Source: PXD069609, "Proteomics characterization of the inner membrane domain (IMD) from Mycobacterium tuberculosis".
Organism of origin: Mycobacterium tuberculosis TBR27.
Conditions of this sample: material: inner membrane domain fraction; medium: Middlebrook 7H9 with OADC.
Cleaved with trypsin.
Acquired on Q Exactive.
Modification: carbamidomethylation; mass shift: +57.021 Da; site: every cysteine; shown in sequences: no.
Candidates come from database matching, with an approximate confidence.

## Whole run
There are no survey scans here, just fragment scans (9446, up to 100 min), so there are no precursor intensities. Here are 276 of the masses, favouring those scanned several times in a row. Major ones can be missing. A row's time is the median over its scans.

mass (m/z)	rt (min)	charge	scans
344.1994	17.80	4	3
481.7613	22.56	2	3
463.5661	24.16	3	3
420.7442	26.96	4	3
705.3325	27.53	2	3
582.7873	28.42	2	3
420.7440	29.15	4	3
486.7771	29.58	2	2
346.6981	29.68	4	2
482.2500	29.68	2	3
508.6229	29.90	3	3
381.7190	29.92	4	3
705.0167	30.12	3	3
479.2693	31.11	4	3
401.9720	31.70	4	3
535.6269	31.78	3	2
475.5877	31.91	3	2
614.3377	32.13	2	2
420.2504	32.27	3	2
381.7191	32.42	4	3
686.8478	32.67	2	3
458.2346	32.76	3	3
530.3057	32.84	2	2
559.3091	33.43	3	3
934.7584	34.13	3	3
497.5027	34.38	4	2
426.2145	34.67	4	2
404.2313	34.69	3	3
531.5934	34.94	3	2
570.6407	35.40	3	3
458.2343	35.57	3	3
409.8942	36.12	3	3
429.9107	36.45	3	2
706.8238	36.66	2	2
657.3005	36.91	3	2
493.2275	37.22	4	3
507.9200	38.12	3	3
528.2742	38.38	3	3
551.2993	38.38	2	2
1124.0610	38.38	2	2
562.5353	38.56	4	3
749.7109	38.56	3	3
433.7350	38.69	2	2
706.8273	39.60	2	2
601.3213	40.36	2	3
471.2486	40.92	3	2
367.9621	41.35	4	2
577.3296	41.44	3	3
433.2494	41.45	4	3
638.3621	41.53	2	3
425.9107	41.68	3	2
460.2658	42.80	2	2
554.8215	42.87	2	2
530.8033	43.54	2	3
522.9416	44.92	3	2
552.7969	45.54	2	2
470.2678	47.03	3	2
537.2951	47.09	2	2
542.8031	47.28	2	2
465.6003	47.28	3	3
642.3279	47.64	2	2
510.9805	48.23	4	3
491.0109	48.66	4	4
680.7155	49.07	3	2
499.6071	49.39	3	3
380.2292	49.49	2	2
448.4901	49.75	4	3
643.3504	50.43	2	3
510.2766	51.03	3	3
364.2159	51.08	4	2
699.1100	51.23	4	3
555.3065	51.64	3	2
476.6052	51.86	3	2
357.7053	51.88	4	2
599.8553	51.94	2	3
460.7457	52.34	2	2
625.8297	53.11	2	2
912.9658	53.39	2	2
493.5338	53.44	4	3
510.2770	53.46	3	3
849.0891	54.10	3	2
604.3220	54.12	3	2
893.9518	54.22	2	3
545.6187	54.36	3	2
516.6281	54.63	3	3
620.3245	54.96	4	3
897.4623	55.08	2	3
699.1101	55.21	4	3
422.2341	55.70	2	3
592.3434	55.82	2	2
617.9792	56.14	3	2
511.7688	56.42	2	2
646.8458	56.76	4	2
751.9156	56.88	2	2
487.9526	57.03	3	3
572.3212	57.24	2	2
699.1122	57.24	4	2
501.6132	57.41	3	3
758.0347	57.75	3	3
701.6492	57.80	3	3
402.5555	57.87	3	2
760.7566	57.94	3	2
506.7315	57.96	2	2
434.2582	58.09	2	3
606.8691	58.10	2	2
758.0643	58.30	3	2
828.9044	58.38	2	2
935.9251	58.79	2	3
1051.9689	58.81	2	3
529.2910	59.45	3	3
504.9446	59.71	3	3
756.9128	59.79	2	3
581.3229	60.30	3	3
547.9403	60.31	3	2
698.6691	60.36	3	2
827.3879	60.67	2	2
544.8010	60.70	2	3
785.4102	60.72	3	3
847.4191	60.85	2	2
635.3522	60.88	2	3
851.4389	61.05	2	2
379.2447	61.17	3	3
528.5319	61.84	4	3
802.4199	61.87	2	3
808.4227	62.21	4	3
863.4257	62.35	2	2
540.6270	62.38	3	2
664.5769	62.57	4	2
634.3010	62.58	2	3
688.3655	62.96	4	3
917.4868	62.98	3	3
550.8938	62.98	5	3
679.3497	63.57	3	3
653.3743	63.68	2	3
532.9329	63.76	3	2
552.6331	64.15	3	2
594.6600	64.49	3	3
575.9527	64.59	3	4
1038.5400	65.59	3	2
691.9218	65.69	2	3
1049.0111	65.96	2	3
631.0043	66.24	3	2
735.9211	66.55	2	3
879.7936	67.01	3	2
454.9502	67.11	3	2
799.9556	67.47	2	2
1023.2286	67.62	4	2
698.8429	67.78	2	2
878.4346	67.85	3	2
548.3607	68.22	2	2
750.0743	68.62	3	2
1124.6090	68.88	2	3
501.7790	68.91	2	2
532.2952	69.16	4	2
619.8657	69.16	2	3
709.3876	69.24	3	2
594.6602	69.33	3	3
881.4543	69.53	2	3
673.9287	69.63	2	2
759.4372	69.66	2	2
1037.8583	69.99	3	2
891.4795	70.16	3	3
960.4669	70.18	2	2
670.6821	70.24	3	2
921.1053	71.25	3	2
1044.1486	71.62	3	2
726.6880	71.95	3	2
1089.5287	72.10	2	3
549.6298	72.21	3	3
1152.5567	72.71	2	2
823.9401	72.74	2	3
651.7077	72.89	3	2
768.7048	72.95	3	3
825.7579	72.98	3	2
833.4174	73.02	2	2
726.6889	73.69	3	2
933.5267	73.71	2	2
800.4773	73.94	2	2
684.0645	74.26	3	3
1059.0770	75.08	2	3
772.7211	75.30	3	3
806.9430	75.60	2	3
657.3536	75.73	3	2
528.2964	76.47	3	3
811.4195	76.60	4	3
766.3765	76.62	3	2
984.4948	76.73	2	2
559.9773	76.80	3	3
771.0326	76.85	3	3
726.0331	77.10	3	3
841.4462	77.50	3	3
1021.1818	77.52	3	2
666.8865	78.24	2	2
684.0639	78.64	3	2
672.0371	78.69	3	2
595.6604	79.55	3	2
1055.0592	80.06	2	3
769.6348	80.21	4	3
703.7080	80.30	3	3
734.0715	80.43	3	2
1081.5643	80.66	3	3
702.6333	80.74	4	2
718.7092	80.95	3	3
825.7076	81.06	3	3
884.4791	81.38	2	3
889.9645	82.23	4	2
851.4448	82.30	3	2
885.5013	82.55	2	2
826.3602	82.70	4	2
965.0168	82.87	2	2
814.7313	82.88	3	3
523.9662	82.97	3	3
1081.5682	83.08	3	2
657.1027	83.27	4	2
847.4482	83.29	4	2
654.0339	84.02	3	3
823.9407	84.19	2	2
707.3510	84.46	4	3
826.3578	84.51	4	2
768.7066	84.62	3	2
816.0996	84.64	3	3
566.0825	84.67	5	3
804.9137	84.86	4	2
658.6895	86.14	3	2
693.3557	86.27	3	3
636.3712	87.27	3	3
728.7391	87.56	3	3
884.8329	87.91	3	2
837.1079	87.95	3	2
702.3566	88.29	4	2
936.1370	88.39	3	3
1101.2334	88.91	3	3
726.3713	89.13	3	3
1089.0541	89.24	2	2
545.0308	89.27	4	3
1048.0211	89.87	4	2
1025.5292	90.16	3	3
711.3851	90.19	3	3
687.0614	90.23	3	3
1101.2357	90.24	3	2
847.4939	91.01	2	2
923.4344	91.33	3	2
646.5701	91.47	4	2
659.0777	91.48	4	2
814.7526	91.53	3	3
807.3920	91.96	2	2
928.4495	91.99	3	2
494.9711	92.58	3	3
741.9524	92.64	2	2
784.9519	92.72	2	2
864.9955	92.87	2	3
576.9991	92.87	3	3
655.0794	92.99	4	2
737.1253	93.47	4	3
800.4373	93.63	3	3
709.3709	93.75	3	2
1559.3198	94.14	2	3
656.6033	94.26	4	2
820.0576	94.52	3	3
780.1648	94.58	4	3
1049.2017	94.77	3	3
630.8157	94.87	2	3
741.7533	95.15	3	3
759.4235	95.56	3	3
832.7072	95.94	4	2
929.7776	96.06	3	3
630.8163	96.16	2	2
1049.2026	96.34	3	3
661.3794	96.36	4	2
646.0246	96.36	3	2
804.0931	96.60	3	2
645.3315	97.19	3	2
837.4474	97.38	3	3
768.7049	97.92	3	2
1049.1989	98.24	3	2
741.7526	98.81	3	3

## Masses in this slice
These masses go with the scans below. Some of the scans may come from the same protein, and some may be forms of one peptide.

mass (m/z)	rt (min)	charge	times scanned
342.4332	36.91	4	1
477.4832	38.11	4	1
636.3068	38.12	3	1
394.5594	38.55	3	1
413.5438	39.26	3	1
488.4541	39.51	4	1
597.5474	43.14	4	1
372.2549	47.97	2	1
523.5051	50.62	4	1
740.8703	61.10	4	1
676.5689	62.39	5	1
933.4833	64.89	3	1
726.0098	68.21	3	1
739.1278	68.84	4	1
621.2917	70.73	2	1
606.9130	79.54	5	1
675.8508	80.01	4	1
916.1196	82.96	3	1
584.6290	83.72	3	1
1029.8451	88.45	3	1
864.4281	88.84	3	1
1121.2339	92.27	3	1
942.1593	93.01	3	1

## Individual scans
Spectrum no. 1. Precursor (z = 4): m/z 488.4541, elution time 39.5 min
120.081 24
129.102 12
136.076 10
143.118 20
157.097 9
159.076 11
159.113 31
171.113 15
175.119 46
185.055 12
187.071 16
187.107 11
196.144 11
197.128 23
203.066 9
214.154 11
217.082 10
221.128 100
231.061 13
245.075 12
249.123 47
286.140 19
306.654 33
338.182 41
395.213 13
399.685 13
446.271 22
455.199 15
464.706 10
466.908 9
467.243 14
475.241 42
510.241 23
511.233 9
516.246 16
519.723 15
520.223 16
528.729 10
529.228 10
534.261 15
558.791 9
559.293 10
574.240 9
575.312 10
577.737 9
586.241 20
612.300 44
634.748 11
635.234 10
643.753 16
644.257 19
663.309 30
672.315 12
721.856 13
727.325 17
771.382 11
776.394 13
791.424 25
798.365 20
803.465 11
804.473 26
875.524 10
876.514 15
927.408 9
Best candidate: TFVGEMDDEEADHHYR (confidence 99%)
From: ER-bound oxygenase mpaB/mpaB'/Rubber oxygenase catalytic domain-containing protein (CAB90_00311, A0A2I7W325)
Fragment ions: 120.08 (imm. F); 129.10 (internal VG-28); 136.08 (imm. Y); 157.10 (internal VG); 159.08 (internal GE-28); 175.12 (y(1)); 187.07 (internal GE); 203.07 (internal DD-28); 217.08 (internal DE-28); 221.13 (a(2)); 231.06 (internal DD); 245.08 (internal DE); 249.12 (b(2)); 286.14 (internal VGE); 306.65 (y(4)^2); 338.18 (y(2)); 399.69 (y(6)^2); 455.20 (y(7)-18^2); 475.24 (y(3)); 516.25 (b(5)-18); 519.72 (y(8)-18^2); 520.22 (y(8)-18^2 M+1); 528.73 (y(8)^2); 529.23 (y(8)^2 M+1); 534.26 (b(5)); 586.24 (y(9)^2); 612.30 (y(4)); 634.75 (y(10)-18^2); 643.75 (y(10)^2); 644.26 (y(10)^2 M+1); 727.33 (y(5)); 798.37 (y(6)); 927.41 (y(7))

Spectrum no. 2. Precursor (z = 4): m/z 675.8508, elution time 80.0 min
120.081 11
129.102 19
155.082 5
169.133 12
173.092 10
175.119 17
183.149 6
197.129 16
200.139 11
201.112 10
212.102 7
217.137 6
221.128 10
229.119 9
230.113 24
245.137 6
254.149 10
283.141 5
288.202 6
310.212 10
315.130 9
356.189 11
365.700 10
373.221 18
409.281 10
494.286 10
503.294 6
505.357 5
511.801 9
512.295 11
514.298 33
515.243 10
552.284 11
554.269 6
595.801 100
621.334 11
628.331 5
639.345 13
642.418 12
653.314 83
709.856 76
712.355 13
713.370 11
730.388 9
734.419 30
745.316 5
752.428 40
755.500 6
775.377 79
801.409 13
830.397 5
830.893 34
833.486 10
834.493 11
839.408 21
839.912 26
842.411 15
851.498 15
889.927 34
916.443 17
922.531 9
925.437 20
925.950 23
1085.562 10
Best candidate: ENAKPVIVATQMLDSMIENSRPTR (confidence 99%)
From: Pyruvate kinase (pyk, P9WKE5)
Fragment ions: 155.08 (internal AT-18); 169.13 (internal PV-28); 173.09 (internal AT); 175.12 (y(1)); 197.13 (internal PV); 200.14 (internal AK); 212.10 (internal TQ-18); 229.12 (internal LD); 230.11 (internal TQ); 310.21 (internal PVI); 315.13 (b(3)); 356.19 (y(3)-17); 365.70 (y(6)^2); 373.22 (y(3)); 409.28 (internal PVIV); 503.29 (b(10)-18^2); 512.30 (b(10)^2); 552.28 (y(9)^2); 595.80 (y(10)^2); 621.33 (b(6)-18); 639.35 (b(6)); 653.31 (y(11)^2); 709.86 (y(12)^2); 713.37 (y(6)-17); 730.39 (y(6)); 734.42 (b(7)-18); 752.43 (b(7)); 775.38 (y(13)^2); 830.40 (y(14)-18^2); 830.89 (y(14)-17^2); 833.49 (b(8)-18); 834.49 (b(8)-18 M+1); 839.41 (y(14)^2); 839.91 (y(14)^2 M+1); 842.41 (y(7)-17); 851.50 (b(8)); 889.93 (y(15)^2); 916.44 (y(16)-18^2); 922.53 (b(9)); 1085.56 (y(9)-18)

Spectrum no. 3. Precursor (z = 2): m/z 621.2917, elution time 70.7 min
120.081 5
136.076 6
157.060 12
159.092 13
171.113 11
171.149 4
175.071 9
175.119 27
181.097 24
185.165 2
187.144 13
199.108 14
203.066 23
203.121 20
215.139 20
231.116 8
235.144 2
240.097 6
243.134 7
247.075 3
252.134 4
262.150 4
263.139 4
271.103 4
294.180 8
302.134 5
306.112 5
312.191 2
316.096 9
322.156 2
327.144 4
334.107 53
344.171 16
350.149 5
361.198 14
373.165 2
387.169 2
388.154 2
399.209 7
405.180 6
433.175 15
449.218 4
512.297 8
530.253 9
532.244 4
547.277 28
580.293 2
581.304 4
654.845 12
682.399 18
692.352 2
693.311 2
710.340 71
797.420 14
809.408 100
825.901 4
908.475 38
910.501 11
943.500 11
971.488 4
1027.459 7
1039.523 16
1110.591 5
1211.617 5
Best candidate: SDMVVYWWR (confidence 99%)
From: Ribonuclease P protein component (rnpA, P9WGZ3)
Fragment ions: 136.08 (imm. Y); 159.09 (imm. W); 175.07 (a(2)); 175.12 (y(1)); 203.07 (b(2)); 203.12 (internal MV-28); 231.12 (internal MV); 235.14 (internal VY-28); 247.08 (internal DM); 263.14 (internal VY); 306.11 (a(3)); 316.10 (b(3)-18); 322.16 (internal YW-28); 334.11 (b(3)); 344.17 (y(2)-17); 350.15 (internal YW); 361.20 (y(2)); 373.17 (internal WW); 405.18 (a(4)); 433.18 (b(4)); 449.22 (internal VYW); 530.25 (y(3)-17); 532.24 (b(5)); 547.28 (y(3)); 693.31 (y(4)-17); 710.34 (y(4)); 809.41 (y(5)); 908.48 (y(6)); 1039.52 (y(7))

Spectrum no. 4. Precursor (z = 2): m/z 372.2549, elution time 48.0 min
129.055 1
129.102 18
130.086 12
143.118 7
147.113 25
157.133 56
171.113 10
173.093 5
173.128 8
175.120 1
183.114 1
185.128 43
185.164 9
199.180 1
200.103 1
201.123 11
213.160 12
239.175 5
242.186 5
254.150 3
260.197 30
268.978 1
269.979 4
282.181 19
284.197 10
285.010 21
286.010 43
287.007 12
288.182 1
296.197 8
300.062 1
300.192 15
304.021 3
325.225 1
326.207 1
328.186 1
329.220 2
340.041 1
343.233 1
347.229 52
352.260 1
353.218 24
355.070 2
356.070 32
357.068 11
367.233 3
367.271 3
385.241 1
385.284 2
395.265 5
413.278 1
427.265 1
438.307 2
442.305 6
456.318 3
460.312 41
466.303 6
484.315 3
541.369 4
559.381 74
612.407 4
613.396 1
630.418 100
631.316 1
Best candidate: IAVLSLK (confidence 99%)
From: MinD/ParA family protein (DSJ38_13780, A0AB73YQG9)
Fragment ions: 129.10 (y(1)-18); 130.09 (y(1)-17); 143.12 (internal AV-28); 147.11 (y(1)); 157.13 (a(2)); 171.11 (internal AV); 173.13 (internal LS-28); 183.11 (internal LS-18); 185.13 (b(2)); 185.16 (internal VL-28); 201.12 (internal LS); 213.16 (internal VL); 242.19 (y(2)-18); 260.20 (y(2)); 282.18 (internal VLS-18); 284.20 (b(3)); 300.19 (internal VLS); 329.22 (y(3)-18); 347.23 (y(3)); 413.28 (internal VLSL); 442.31 (y(4)-18); 456.32 (a(5)); 460.31 (y(4)); 466.30 (b(5)-18); 484.32 (b(5)); 541.37 (y(5)-18); 559.38 (y(5)); 612.41 (y(6)-18); 613.40 (y(6)-17); 630.42 (y(6))

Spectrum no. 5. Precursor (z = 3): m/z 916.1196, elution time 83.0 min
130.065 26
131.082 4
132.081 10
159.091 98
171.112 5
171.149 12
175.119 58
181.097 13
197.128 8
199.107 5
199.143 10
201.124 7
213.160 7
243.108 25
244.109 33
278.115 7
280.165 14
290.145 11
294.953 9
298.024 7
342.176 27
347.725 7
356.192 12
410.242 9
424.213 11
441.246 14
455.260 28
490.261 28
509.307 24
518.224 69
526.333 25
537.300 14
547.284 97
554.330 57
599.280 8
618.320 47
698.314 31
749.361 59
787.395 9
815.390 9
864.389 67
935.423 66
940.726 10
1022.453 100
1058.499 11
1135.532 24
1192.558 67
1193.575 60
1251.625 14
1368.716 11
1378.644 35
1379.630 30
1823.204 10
Best candidate: VVGGQIPTGFDPTVWGISADMAGSIDR (confidence 99%)
From: Fatty acid synthase (fas, A0ABD4PYJ0)
Fragment ions: 159.09 (imm. W); 171.11 (internal GI); 171.15 (a(2)); 175.12 (y(1)); 181.10 (internal PT-18); 199.11 (internal PT); 199.14 (b(2)); 201.12 (internal TV); 243.11 (internal GGQ); 244.11 (internal WG); 290.15 (y(2)); 342.18 (internal VGGQ); 356.19 (internal GGQI); 441.25 (b(5)); 490.26 (y(4)); 518.22 (internal PTGFD); 526.33 (a(6)); 537.30 (b(6)-17); 547.28 (y(5)); 554.33 (b(6)); 618.32 (y(6)); 749.36 (y(7)); 864.39 (y(8)); 935.42 (y(9)); 1022.45 (y(10)); 1135.53 (y(11)); 1192.56 (y(12)); 1193.58 (y(12) M+1); 1251.63 (b(13)-18); 1368.72 (b(14)); 1378.64 (y(13)); 1379.63 (y(13) M+1)

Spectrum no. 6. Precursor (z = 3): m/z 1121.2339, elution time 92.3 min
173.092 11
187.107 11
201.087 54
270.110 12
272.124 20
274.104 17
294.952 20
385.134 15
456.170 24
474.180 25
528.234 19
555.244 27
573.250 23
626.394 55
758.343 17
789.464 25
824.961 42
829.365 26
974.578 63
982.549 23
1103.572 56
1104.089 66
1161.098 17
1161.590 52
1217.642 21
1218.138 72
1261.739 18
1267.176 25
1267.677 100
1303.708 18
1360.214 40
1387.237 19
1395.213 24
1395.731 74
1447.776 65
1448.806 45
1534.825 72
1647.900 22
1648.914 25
Best candidate: AEASDVANAVLDGADALMLSGETSVGKYPLAAVR (confidence 90%)
From: Pyruvate kinase (pyk, P9WKE5)
Fragment ions: 173.09 (a(2)); 187.11 (internal SV); 201.09 (b(2)); 272.12 (b(3)); 274.10 (internal ASD); 456.17 (b(5)-18); 474.18 (b(5)); 555.24 (b(6)-18); 573.25 (b(6)); 626.39 (y(6)); 758.34 (b(8)); 789.46 (y(7)); 829.37 (b(9)); 974.58 (y(9)); 1103.57 (y(22)^2); 1104.09 (y(22)^2 M+1); 1161.10 (y(23)^2); 1217.64 (y(24)^2); 1261.74 (y(12)); 1267.18 (y(25)^2); 1395.21 (y(28)^2); 1395.73 (y(28)^2 M+1); 1447.78 (y(14)); 1534.83 (y(15)); 1647.90 (y(16)); 1648.91 (y(16) M+1)

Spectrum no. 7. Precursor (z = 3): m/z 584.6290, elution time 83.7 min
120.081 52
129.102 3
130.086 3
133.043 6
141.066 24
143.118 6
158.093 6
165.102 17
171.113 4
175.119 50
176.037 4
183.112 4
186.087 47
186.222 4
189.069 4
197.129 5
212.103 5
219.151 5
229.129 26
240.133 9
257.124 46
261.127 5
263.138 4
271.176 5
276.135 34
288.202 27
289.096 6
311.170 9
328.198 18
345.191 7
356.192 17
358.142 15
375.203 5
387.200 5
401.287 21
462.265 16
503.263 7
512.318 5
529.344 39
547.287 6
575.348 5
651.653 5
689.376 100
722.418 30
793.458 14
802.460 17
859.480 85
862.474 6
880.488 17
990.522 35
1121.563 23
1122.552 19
Best candidate: GGAAVFQMMGLCQILR (confidence 99%)
From: Fatty acid synthase (fas, A0ABD4PYJ0)
Fragment ions: 120.08 (imm. F); 133.04 (imm. C(cam)); 143.12 (internal AV-28); 158.09 (a(3)); 171.11 (internal AV); 175.12 (y(1)); 186.09 (b(3)); 189.07 (internal MG); 229.13 (a(4)); 257.12 (b(4)); 271.18 (y(2)-17); 276.14 (internal FQ); 288.20 (y(2)); 289.10 (internal CQ); 328.20 (a(5)); 345.19 (y(5)^2); 356.19 (b(5)); 375.20 (internal VFQ); 401.29 (y(3)); 503.26 (b(6)); 512.32 (y(4)-17); 529.34 (y(4)); 689.38 (y(5)); 802.46 (y(6)); 859.48 (y(7)); 990.52 (y(8)); 1121.56 (y(9)); 1122.55 (y(9) M+1)

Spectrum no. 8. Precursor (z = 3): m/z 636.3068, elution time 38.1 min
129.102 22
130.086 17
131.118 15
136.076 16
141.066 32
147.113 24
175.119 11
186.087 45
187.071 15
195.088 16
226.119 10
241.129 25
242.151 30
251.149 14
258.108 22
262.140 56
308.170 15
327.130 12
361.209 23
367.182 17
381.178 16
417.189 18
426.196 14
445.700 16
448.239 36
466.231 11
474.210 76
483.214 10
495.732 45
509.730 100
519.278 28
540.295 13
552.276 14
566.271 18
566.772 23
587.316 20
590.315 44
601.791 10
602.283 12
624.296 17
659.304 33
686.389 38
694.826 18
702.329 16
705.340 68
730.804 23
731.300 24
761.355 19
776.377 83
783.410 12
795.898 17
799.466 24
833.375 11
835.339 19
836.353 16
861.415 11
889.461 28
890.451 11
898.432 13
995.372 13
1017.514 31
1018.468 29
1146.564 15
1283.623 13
Best candidate: GGAMGHLHEGALADAASVDK (confidence 99%)
From: Fatty acid synthase (fas, A0ABD4PYJ0)
Fragment ions: 129.10 (y(1)-18); 130.09 (y(1)-17); 147.11 (y(1)); 186.09 (b(3)); 187.07 (internal EG); 195.09 (internal GH); 242.15 (internal GAL); 251.15 (internal HL); 258.11 (internal EGA); 262.14 (y(2)); 308.17 (internal GHL); 361.21 (y(3)); 381.18 (b(8)^2); 445.70 (b(9)^2); 448.24 (y(4)); 474.21 (b(10)^2); 509.73 (b(11)^2); 519.28 (y(5)); 566.27 (b(12)^2); 566.77 (b(12)^2 M+1); 590.32 (y(6)); 601.79 (b(13)^2); 602.28 (b(13)^2 M+1); 624.30 (b(7)); 659.30 (b(14)^2); 694.83 (b(15)^2); 705.34 (y(7)); 761.36 (b(8)); 776.38 (y(8)); 795.90 (y(16)^2); 861.42 (y(17)^2); 889.46 (y(9)); 890.45 (y(9) M+1); 1017.51 (y(11)); 1146.56 (y(12)); 1283.62 (y(13))

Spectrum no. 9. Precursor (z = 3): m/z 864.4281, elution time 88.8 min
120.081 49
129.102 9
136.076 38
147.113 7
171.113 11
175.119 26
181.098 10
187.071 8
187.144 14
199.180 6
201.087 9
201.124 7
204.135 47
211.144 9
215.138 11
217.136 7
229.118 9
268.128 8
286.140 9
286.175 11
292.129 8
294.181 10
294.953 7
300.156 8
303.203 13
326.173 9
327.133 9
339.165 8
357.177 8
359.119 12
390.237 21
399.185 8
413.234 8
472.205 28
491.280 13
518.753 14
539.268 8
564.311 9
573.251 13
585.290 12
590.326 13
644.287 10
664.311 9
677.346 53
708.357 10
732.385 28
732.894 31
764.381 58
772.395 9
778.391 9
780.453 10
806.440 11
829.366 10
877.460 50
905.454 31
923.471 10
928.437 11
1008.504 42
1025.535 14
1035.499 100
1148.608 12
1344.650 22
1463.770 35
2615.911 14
Compared with scan 6, this peptide measures about 770.42 Da lighter. Shared peaks include scan 6's b(2), b(6) and b(9). Shifted by that mass: that scan's y(14) to 677.35 (y(7) here).
Best candidate: AEASDVANAVLDGADALMLSGETSVGK (confidence 90%)
From: Pyruvate kinase (pyk, P9WKE5)
Fragment ions: 129.10 (y(1)-18); 147.11 (y(1)); 201.09 (b(2)); 204.14 (y(2)); 286.14 (internal DVA); 286.18 (y(3)-17); 300.16 (internal DAL); 303.20 (y(3)); 357.18 (internal LDGA); 359.12 (internal DGAD); 390.24 (y(4)); 491.28 (y(5)); 573.25 (b(6)); 644.29 (b(7)); 677.35 (y(7)); 764.38 (y(8)); 829.37 (b(9)); 877.46 (y(9)); 928.44 (b(10)); 1008.50 (y(10))

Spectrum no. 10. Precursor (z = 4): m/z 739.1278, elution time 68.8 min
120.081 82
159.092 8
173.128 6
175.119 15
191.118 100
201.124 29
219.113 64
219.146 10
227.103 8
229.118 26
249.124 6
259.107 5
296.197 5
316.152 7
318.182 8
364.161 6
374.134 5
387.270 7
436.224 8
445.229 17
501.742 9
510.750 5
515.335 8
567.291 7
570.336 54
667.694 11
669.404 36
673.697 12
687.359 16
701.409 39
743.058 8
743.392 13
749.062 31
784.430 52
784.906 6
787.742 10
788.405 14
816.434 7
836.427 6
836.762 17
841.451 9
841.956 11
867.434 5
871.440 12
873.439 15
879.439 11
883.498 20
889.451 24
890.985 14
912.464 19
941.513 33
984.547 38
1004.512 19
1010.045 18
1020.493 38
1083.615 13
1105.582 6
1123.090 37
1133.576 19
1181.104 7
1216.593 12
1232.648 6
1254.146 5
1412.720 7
Best candidate: AFVEFDPEHTVIRPVPDSTDWQVIR (confidence 99%)
From: Fatty acid synthase (fas, A0ABD4PYJ0)
Fragment ions: 120.08 (imm. F); 159.09 (imm. W); 173.13 (internal TV-28); 175.12 (y(1)); 191.12 (a(2)); 201.12 (internal TV); 219.11 (b(2)); 227.10 (internal PE); 229.12 (internal VE); 318.18 (b(3)); 364.16 (internal PEH); 387.27 (y(3)); 515.34 (y(4)); 673.70 (y(17)^3); 701.41 (y(5)); 749.06 (y(19)^3); 784.91 (y(13)^2); 816.43 (y(6)); 836.43 (y(21)^3); 836.76 (y(21)^3 M+1); 841.45 (y(14)^2); 841.96 (y(14)^2 M+1); 879.44 (y(22)^3); 890.99 (y(15)^2); 912.46 (y(23)^3); 941.51 (y(16)^2); 1004.51 (y(8)); 1010.05 (y(17)^2); 1123.09 (y(19)^2); 1216.59 (y(10)); 1254.15 (y(21)^2); 1412.72 (y(12))
Probably mixed in: RVAAAGFDTMLVTVDVPVAGAR, 3+, precursor 739.40. Ions: 570.34 (y(6)); 669.40 (y(7)); 784.43 (y(8)); 788.41 (b(8)); 883.50 (y(9)); 889.45 (b(9)); 984.55 (y(10)); 1020.49 (b(10)); 1083.62 (y(11)); 1133.58 (b(11)); 1232.65 (b(12))

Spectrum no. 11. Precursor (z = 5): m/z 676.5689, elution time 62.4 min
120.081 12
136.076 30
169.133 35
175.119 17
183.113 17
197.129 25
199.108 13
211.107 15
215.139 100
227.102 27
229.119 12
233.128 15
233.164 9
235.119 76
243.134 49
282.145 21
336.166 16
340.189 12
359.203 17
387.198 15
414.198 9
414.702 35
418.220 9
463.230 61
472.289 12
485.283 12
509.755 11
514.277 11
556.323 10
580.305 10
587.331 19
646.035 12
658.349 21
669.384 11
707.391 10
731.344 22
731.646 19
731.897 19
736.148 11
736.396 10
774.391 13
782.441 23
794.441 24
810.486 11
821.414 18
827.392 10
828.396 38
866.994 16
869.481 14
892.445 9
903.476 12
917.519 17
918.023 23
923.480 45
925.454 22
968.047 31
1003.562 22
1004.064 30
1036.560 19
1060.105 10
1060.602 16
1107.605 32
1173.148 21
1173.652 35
Best candidate: LEPVPHTPYPELATTTLLRPVKPPPSEGWR (confidence 90%)
From: MinD/ParA family protein (DSJ38_13780, A0AB73YQG9)
Fragment ions: 136.08 (imm. Y); 169.13 (internal PV-28); 175.12 (y(1)); 197.13 (internal PV); 199.11 (internal TP); 215.14 (a(2)); 227.10 (internal EP); 235.12 (internal PH); 243.13 (b(2)); 282.15 (internal PPS); 336.17 (internal PHT); 340.19 (b(3)); 414.70 (y(7)^2); 418.22 (y(3)); 463.23 (y(8)^2); 669.38 (y(18)^3); 731.34 (y(6)); 782.44 (y(21)^3); 828.40 (y(7)); 866.99 (y(15)^2); 917.52 (y(16)^2); 918.02 (y(16)^2 M+1); 925.45 (y(8)); 968.05 (y(17)^2); 1003.56 (y(18)^2); 1004.06 (y(18)^2 M+1); 1060.11 (y(19)^2); 1060.60 (y(19)^2 M+1); 1173.15 (y(21)^2); 1173.65 (y(21)^2 M+1)

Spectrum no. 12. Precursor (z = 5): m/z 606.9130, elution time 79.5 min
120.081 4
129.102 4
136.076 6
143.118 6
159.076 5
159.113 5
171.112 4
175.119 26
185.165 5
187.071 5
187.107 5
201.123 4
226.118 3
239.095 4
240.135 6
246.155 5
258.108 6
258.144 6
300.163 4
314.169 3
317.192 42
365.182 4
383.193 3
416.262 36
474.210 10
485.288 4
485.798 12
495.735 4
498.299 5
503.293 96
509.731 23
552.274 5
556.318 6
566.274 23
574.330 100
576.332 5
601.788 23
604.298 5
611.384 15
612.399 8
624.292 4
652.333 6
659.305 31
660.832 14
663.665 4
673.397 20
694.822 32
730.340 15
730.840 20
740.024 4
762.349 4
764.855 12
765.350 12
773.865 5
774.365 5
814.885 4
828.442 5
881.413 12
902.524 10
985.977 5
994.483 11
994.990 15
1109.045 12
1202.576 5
Compared with scan 8, this peptide measures about 1123.63 Da heavier. The peaks in common include scan 8's b(7), b(10)^2, b(11)^2, b(12)^2, b(13)^2, b(14)^2 and b(15)^2.
Best candidate: GGAMGHLHEGALADAASVDKVIDAAVASVAAR (confidence 99%)
From: Fatty acid synthase (fas, A0ABD4PYJ0)
Fragment ions: 143.12 (internal AV-28); 159.08 (internal AS); 159.11 (internal SV-28); 171.11 (internal AV); 175.12 (y(1)); 187.07 (internal EG); 187.11 (internal SV); 240.14 (internal ASV-18); 246.16 (y(2)); 258.11 (internal EGA); 258.14 (internal ASV); 300.16 (y(3)-17); 317.19 (y(3)); 416.26 (y(4)); 474.21 (b(10)^2); 485.29 (y(5)-18); 503.29 (y(5)); 509.73 (b(11)^2); 556.32 (y(6)-18); 566.27 (b(12)^2); 574.33 (y(6)); 601.79 (b(13)^2); 624.29 (b(7)); 659.31 (b(14)^2); 673.40 (y(7)); 694.82 (b(15)^2); 730.34 (b(16)^2); 730.84 (b(16)^2 M+1); 764.86 (b(17)-18^2); 765.35 (b(17)-18^2 M+1); 773.87 (b(17)^2); 774.37 (b(17)^2 M+1); 985.98 (b(21)-17^2); 994.48 (b(21)^2); 994.99 (b(21)^2 M+1); 1202.58 (b(13))

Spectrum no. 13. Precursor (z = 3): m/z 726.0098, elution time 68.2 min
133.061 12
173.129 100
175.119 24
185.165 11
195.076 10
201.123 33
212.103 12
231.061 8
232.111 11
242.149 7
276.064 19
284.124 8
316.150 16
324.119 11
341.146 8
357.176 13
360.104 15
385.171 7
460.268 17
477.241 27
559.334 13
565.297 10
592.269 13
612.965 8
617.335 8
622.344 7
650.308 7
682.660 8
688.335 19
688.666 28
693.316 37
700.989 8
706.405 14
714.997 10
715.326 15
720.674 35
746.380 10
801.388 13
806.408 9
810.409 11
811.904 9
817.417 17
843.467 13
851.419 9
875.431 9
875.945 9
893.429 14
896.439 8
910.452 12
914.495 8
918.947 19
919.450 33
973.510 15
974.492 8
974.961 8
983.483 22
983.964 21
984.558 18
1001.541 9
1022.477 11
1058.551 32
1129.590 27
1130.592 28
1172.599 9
Best candidate: SLDCVDDELAGSAHFVWVR (confidence 99%)
From: Fatty acid synthase (fas, A0ABD4PYJ0)
Fragment ions: 173.13 (a(2)); 175.12 (y(1)); 201.12 (b(2)); 242.15 (internal LAG); 316.15 (b(3)); 360.10 (internal DDE); 460.27 (y(3)); 559.33 (y(4)); 565.30 (y(10)^2); 706.41 (y(5)); 801.39 (y(14)^2); 843.47 (y(6)); 914.50 (y(7)); 1001.54 (y(8)); 1058.55 (y(9)); 1129.59 (y(10)); 1130.59 (y(10) M+1)

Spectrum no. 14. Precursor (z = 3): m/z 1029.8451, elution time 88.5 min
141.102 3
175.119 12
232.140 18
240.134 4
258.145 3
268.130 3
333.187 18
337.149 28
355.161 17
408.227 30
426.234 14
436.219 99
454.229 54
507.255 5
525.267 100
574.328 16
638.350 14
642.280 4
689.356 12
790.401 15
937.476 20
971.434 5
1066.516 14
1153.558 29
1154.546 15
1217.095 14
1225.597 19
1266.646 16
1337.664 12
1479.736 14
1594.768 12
Best candidate: (pyro)-QGVSVALPSAGSGGGATIDAAALSEFTDQITGR (confidence 99%)
From: Fatty acid synthase (fas, A0ABD4PYJ0)
Fragment ions: 175.12 (y(1)); 232.14 (y(2)); 240.13 (a(3)); 258.15 (internal SVA); 268.13 (b(3)); 333.19 (y(3)); 337.15 (b(4)-18); 355.16 (b(4)); 426.23 (a(5)); 436.22 (b(5)-18); 454.23 (b(5)); 507.26 (b(6)-18); 525.27 (b(6)); 574.33 (y(5)); 638.35 (b(7)); 689.36 (y(6)); 790.40 (y(7)); 937.48 (y(8)); 1066.52 (y(9)); 1153.56 (y(10)); 1154.55 (y(10) M+1); 1217.10 (y(26)-17^2); 1225.60 (y(26)^2); 1266.65 (y(11)); 1337.66 (y(12)); 1479.74 (y(14)); 1594.77 (y(15))

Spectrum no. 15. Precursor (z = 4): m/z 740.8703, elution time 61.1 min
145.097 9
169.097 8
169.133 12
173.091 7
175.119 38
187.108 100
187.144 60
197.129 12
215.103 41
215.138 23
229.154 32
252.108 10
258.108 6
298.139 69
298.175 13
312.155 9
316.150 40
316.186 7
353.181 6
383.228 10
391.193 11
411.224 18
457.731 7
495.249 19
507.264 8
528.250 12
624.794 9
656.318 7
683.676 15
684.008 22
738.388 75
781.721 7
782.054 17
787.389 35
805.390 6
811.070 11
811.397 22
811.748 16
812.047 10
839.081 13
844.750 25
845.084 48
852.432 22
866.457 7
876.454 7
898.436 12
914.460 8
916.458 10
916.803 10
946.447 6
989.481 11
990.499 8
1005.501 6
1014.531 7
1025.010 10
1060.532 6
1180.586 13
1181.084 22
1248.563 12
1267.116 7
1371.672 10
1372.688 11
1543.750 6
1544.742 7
Best candidate: DVTITAPVDMRPFAVVSGDHNPIHTDR (confidence 99%)
From: Fatty acid synthase (fas, A0ABD4PYJ0)
Fragment ions: 145.10 (internal TA-28); 169.10 (internal AP); 169.13 (internal PV-28); 173.09 (internal TA); 175.12 (y(1)); 187.11 (a(2)); 187.14 (internal TI-28); 197.13 (internal PV); 215.10 (b(2)); 215.14 (internal TI); 252.11 (internal HN); 298.14 (b(3)-18); 298.18 (internal TIT-18); 312.16 (internal PVD); 316.15 (b(3)); 316.19 (internal TIT); 383.23 (internal ITAP); 391.19 (y(3)); 411.22 (b(4)-18); 495.25 (y(8)^2); 528.25 (y(4)); 624.79 (y(11)^2); 683.68 (y(18)^3); 684.01 (y(18)^3 M+1); 738.39 (y(6)); 787.39 (y(21)^3); 811.07 (y(22)^3); 811.40 (y(22)^3 M+1); 811.75 (b(23)^3); 844.75 (y(23)^3); 845.08 (y(23)^3 M+1); 852.43 (y(7)); 989.48 (y(8)); 990.50 (y(8) M+1); 1025.01 (y(18)^2); 1180.59 (y(21)^2); 1181.08 (y(21)^2 M+1); 1248.56 (y(11))

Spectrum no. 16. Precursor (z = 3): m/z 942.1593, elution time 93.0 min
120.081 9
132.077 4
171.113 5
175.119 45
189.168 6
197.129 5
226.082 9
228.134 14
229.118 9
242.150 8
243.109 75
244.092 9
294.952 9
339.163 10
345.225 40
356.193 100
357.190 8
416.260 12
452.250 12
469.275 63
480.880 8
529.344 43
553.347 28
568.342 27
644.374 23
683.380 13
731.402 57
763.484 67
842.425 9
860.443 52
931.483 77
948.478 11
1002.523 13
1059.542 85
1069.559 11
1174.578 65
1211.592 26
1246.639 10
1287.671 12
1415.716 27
Best candidate: NQLLVDLGSELNLGAIDGAAESDLAGLR (confidence 99%)
From: Fatty acid synthase (fas, A0ABD4PYJ0)
Fragment ions: 171.11 (internal LG); 175.12 (y(1)); 226.08 (b(2)-17); 228.13 (internal LN); 229.12 (internal DL); 242.15 (internal QL); 243.11 (b(2)); 244.09 (internal DGA); 339.16 (b(3)-17); 345.23 (y(3)); 356.19 (b(3)); 357.19 (b(3) M+1); 416.26 (y(4)); 452.25 (b(4)-17); 469.28 (b(4)); 529.34 (y(5)); 568.34 (b(5)); 644.37 (y(6)); 683.38 (b(6)); 731.40 (y(7)); 842.43 (y(8)-18); 860.44 (y(8)); 931.48 (y(9)); 1002.52 (y(10)); 1059.54 (y(11)); 1069.56 (b(10)); 1174.58 (y(12)); 1287.67 (y(13)); 1415.72 (y(15))

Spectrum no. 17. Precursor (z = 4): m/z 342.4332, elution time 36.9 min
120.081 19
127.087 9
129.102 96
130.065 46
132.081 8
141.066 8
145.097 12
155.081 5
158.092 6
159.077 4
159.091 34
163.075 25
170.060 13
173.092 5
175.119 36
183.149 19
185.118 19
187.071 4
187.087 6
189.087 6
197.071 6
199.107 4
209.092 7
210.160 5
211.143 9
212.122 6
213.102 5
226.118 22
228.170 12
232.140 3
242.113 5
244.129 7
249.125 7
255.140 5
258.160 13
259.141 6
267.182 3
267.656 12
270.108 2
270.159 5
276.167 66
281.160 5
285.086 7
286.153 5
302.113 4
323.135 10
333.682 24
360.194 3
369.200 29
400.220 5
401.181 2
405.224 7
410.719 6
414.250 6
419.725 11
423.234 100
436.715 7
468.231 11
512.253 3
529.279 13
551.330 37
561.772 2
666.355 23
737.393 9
Best candidate: KVWDTADKFTR (confidence 99%)
From: Fatty acid synthase (fas, A0ABD4PYJ0)
Fragment ions: 120.08 (imm. F); 145.10 (internal TA-28); 155.08 (internal TA-18); 158.09 (y(1)-17); 159.08 (internal AD-28); 159.09 (imm. W); 173.09 (internal TA); 175.12 (y(1)); 187.07 (internal AD); 210.16 (b(2)-18); 211.14 (b(2)-17); 212.12 (y(3)^2); 228.17 (b(2)); 244.13 (internal DK); 249.13 (internal FT); 258.16 (y(2)-18); 259.14 (y(2)-17); 267.66 (y(4)-17^2); 276.17 (y(2)); 286.15 (internal VW); 302.11 (internal WD); 333.68 (y(5)^2); 360.19 (y(6)-18^2); 369.20 (y(6)^2); 401.18 (internal VWD); 405.22 (y(3)-18); 410.72 (y(7)-18^2); 414.25 (b(3)); 419.73 (y(7)^2); 423.23 (y(3)); 468.23 (y(8)-18^2); 512.25 (b(4)-17); 529.28 (b(4)); 551.33 (y(4)); 666.36 (y(5)); 737.39 (y(6))

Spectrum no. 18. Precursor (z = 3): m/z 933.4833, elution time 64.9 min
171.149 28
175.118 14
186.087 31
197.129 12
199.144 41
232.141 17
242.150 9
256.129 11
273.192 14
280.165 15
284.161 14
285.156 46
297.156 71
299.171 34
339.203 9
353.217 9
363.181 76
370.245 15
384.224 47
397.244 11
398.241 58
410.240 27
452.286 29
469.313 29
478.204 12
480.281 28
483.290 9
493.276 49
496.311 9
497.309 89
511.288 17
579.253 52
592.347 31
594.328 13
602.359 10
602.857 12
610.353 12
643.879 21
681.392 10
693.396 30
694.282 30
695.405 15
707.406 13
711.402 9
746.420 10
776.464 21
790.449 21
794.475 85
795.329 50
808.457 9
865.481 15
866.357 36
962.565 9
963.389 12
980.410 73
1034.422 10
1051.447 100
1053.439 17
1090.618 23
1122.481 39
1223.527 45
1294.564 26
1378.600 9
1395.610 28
Best candidate: VVGQLPTVPAQLTVTATAANATDTDMGR (confidence 99%)
From: Fatty acid synthase (fas, A0ABD4PYJ0)
Fragment ions: 171.15 (a(2)); 175.12 (y(1)); 186.09 (internal GQ); 197.13 (internal VP); 199.14 (b(2)); 232.14 (y(2)); 242.15 (internal QL); 285.16 (internal VGQ); 297.16 (internal PAQ); 299.17 (internal GQL); 339.20 (internal QLP); 363.18 (y(3)); 384.22 (b(4)); 398.24 (internal VGQL); 410.24 (internal PAQL); 469.31 (a(5)); 478.20 (y(4)); 480.28 (b(5)-17); 497.31 (b(5)); 511.29 (internal PAQLT); 579.25 (y(5)); 594.33 (internal PTVPAQ); 610.35 (internal PAQLTV); 694.28 (y(6)); 695.41 (b(7)); 776.46 (b(8)-18); 794.48 (b(8)); 795.33 (y(7)); 866.36 (y(8)); 962.57 (b(10)); 963.39 (y(9)-17); 980.41 (y(9)); 1034.42 (y(10)-17); 1051.45 (y(10)); 1090.62 (b(11)); 1122.48 (y(11)); 1223.53 (y(12)); 1294.56 (y(13)); 1378.60 (y(14)-17); 1395.61 (y(14))

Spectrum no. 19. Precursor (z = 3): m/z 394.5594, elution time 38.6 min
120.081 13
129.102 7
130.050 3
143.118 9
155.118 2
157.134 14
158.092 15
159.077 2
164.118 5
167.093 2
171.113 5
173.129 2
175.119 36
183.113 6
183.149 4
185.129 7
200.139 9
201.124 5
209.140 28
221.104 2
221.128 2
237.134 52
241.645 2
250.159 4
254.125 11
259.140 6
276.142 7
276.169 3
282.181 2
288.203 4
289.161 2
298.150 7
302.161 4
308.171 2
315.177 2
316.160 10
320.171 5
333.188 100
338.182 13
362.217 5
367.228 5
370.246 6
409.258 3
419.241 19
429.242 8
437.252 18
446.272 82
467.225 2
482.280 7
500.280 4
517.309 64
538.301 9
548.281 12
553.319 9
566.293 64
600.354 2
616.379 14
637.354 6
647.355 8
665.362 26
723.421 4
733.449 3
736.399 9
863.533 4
Best candidate: HVTVEVALGTR (confidence 99%)
From: Fatty acid synthase (fas, A0ABD4PYJ0)
Fragment ions: 143.12 (internal VA-28); 157.13 (internal AL-28); 158.09 (y(1)-17); 159.08 (internal GT); 171.11 (internal VA); 173.13 (internal VT-28); 175.12 (y(1)); 183.11 (internal VT-18); 185.13 (internal AL); 201.12 (internal VT); 209.14 (a(2)); 237.13 (b(2)); 259.14 (y(2)-17); 276.17 (y(2)); 315.18 (y(3)-18); 316.16 (y(3)-17); 320.17 (b(3)-18); 333.19 (y(3)); 338.18 (b(3)); 409.26 (a(4)); 419.24 (b(4)-18); 429.24 (y(4)-17); 437.25 (b(4)); 446.27 (y(4)); 500.28 (y(5)-17); 517.31 (y(5)); 538.30 (a(5)); 548.28 (b(5)-18); 566.29 (b(5)); 616.38 (y(6)); 647.36 (b(6)-18); 665.36 (b(6)); 736.40 (b(7))

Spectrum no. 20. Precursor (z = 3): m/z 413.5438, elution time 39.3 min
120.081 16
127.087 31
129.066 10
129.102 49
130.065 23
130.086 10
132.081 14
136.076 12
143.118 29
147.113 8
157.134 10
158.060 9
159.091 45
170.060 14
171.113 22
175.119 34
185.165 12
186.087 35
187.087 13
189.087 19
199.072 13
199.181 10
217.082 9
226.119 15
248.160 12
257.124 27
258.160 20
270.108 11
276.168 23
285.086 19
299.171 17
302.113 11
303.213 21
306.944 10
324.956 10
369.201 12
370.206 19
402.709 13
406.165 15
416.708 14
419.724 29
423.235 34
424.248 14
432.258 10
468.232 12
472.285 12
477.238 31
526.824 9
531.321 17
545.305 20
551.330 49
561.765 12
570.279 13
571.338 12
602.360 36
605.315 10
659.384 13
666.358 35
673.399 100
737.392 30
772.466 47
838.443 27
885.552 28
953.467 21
Relative to scan 17, the neutral mass is about 128.09 Da lighter. Shared peaks include scan 17's y(1), y(2), y(3), y(4), y(5), y(6), y(6)^2 and y(7)^2.
Best candidate: VWDTADKFTR (confidence 99%)
From: Fatty acid synthase (fas, A0ABD4PYJ0)
Fragment ions: 120.08 (imm. F); 159.09 (imm. W); 175.12 (y(1)); 258.16 (a(2)); 276.17 (y(2)); 369.20 (y(6)^2); 419.72 (y(7)^2); 423.24 (y(3)); 468.23 (y(8)-18^2); 477.24 (y(8)^2); 551.33 (y(4)); 561.77 (y(9)-17^2); 570.28 (y(9)^2); 666.36 (y(5)); 737.39 (y(6)); 838.44 (y(7)); 953.47 (y(8))
Probably mixed in: VAGQLVAAVERK, 3+, precursor 414.25. Ions: 147.11 (y(1)); 171.11 (b(2)); 303.21 (y(2)); 432.26 (y(3)); 531.32 (y(4)); 602.36 (y(5)); 673.40 (y(6)); 772.47 (y(7)); 885.55 (y(8))

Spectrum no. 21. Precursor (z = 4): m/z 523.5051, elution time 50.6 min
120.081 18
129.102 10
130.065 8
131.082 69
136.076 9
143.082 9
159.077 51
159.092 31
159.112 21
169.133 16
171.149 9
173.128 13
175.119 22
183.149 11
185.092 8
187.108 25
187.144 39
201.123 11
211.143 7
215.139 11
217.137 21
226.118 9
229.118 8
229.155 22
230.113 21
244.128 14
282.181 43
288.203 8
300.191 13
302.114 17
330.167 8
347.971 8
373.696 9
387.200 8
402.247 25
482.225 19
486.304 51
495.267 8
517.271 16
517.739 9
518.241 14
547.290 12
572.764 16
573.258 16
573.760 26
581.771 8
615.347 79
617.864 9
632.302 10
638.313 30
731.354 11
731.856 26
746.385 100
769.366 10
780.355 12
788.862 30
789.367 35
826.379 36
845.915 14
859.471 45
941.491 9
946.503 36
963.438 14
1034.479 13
Best candidate: SAAATLDWLQAHGHDDQVR (confidence 99%)
From: MinD/ParA family protein (DSJ38_13780, A0AB73YQG9)
Fragment ions: 131.08 (a(2)); 159.08 (b(2)); 159.09 (imm. W); 175.12 (y(1)); 226.12 (internal AAT-18); 230.11 (b(3)); 244.13 (internal AAT); 330.17 (internal TLD); 402.25 (y(3)); 482.23 (y(8)^2); 517.27 (y(4)); 517.74 (y(9)^2); 572.76 (y(10)-18^2); 573.26 (y(10)-17^2); 581.77 (y(10)^2); 632.30 (y(5)); 638.31 (y(11)^2); 731.35 (y(12)^2); 769.37 (y(6)); 780.36 (y(13)-17^2); 788.86 (y(13)^2); 789.37 (y(13)^2 M+1); 826.38 (y(7)); 963.44 (y(8)); 1034.48 (y(9))

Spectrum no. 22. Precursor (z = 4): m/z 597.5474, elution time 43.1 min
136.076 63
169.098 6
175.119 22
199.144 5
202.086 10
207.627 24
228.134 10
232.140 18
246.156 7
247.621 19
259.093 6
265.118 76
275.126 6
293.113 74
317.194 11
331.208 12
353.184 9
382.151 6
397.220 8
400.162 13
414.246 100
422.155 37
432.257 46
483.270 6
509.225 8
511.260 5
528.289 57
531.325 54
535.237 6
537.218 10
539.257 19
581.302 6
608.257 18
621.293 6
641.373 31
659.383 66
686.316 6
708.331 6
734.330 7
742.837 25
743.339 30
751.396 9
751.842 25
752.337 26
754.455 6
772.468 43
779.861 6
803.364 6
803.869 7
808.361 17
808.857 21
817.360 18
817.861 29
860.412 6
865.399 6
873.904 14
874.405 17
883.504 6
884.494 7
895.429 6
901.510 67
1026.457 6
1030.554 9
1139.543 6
Best candidate: FDHHAPERPQEASMLLNPAAR (confidence 99%)
From: Fatty acid synthase (fas, A0ABD4PYJ0)
Fragment ions: 175.12 (y(1)); 207.63 (y(4)^2); 246.16 (y(2)); 317.19 (y(3)); 382.15 (b(3)-18); 397.22 (y(4)-17); 400.16 (b(3)); 414.25 (y(4)); 509.23 (a(4)); 511.26 (y(5)-17); 528.29 (y(5)); 537.22 (b(4)); 608.26 (b(5)); 641.37 (y(6)); 708.33 (b(12)^2); 742.84 (b(13)-18^2); 743.34 (b(13)-18^2 M+1); 751.84 (b(13)^2); 752.34 (b(13)^2 M+1); 754.46 (y(7)); 808.36 (b(14)-18^2); 808.86 (b(14)-18^2 M+1); 817.36 (b(14)^2); 817.86 (b(14)^2 M+1); 873.90 (b(15)^2); 874.41 (b(15)^2 M+1)

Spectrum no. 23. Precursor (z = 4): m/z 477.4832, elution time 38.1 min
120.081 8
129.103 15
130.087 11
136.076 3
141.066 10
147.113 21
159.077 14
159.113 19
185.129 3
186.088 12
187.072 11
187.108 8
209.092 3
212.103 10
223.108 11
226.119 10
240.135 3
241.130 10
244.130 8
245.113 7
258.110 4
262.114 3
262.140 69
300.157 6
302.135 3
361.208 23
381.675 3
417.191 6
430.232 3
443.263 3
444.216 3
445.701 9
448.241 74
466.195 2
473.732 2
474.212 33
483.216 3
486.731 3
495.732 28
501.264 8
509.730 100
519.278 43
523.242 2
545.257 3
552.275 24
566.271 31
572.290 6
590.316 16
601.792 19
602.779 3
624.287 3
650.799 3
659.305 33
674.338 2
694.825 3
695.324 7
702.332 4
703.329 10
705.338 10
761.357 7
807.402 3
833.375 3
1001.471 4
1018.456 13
Same neutral mass as scan 8, at another charge and at about the same time. Recurring here: scan 8's b(15)^2, y(1), y(2), y(3), y(4), y(5), y(6) and y(7).
Best candidate: GGAMGHLHEGALADAASVDK (confidence 99%)
From: Fatty acid synthase (fas, A0ABD4PYJ0)
Fragment ions: 129.10 (y(1)-18); 130.09 (y(1)-17); 141.07 (internal AS-18); 147.11 (y(1)); 159.08 (internal AS); 159.11 (internal SV-28); 185.13 (internal AL); 186.09 (b(3)); 187.07 (internal EG); 187.11 (internal SV); 244.13 (y(2)-18); 245.11 (y(2)-17); 258.11 (internal EGA); 262.14 (y(2)); 300.16 (internal LAD); 302.14 (internal SVD); 361.21 (y(3)); 430.23 (y(4)-18); 445.70 (b(9)^2); 448.24 (y(4)); 474.21 (b(10)^2); 501.26 (y(5)-18); 509.73 (b(11)^2); 519.28 (y(5)); 566.27 (b(12)^2); 590.32 (y(6)); 601.79 (b(13)^2); 624.29 (b(7)); 659.31 (b(14)^2); 694.83 (b(15)^2); 705.34 (y(7)); 761.36 (b(8)); 1018.46 (b(11))

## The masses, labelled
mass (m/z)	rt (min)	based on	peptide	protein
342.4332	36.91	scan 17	KVWDTADKFTR	fas
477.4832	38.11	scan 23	GGAMGHLHEGALADAASVDK	fas
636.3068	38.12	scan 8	GGAMGHLHEGALADAASVDK	fas
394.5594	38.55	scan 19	HVTVEVALGTR	fas
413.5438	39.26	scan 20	VWDTADKFTR	fas
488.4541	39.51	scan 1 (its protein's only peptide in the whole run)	TFVGEMDDEEADHHYR	ER-bound oxygenase mpaB/mpaB'/Rubber oxygenase catalytic domain-containing protein (A0A2I7W325) (rests on one peptide)
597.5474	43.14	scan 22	FDHHAPERPQEASMLLNPAAR	fas
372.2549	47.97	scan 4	IAVLSLK	MinD/ParA family protein (A0AB73YQG9)
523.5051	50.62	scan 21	SAAATLDWLQAHGHDDQVR	MinD/ParA family protein (A0AB73YQG9)
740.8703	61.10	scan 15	DVTITAPVDMRPFAVVSGDHNPIHTDR	fas
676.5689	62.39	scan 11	LEPVPHTPYPELATTTLLRPVKPPPSEGWR	MinD/ParA family protein (A0AB73YQG9)
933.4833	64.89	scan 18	VVGQLPTVPAQLTVTATAANATDTDMGR	fas
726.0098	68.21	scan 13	SLDCVDDELAGSAHFVWVR	fas
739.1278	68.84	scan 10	AFVEFDPEHTVIRPVPDSTDWQVIR	fas
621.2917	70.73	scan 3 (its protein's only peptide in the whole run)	SDMVVYWWR	rnpA (rests on one peptide)
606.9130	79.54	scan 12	GGAMGHLHEGALADAASVDKVIDAAVASVAAR	fas
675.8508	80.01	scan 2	ENAKPVIVATQMLDSMIENSRPTR	pyk
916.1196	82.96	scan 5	VVGGQIPTGFDPTVWGISADMAGSIDR	fas
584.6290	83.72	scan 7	GGAAVFQMMGLCQILR	fas
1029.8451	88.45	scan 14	(pyro)-QGVSVALPSAGSGGGATIDAAALSEFTDQITGR	fas
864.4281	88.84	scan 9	AEASDVANAVLDGADALMLSGETSVGK	pyk
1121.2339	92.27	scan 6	AEASDVANAVLDGADALMLSGETSVGKYPLAAVR	pyk
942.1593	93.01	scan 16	NQLLVDLGSELNLGAIDGAAESDLAGLR	fas

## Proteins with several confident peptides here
- Scans 2, 6 and 9: 3 peptides of Pyruvate kinase (pyk, P9WKE5). These scans cover residues 267-324 of its 472 residues.
- Scans 4, 11 and 21: 3 peptides of MinD/ParA family protein (DSJ38_13780, A0AB73YQG9). These scans cover residues 85-114, 153-159 and 304-322 of its 405 residues.
- Scans 5, 7, 8, 10, 12, 13, 14, 15, 16, 17, 18, 19, 20, 22 and 23: 14 peptides of Fatty acid synthase (fas, A0ABD4PYJ0). These scans cover residues 1126-1153, 1211-1237, 1359-1369, 1812-1839, 1895-1905, 1912-1976, 2559-2583, 2600-2626, 2916-2931, 2940-2958 and 3040-3060 of its 3069 residues.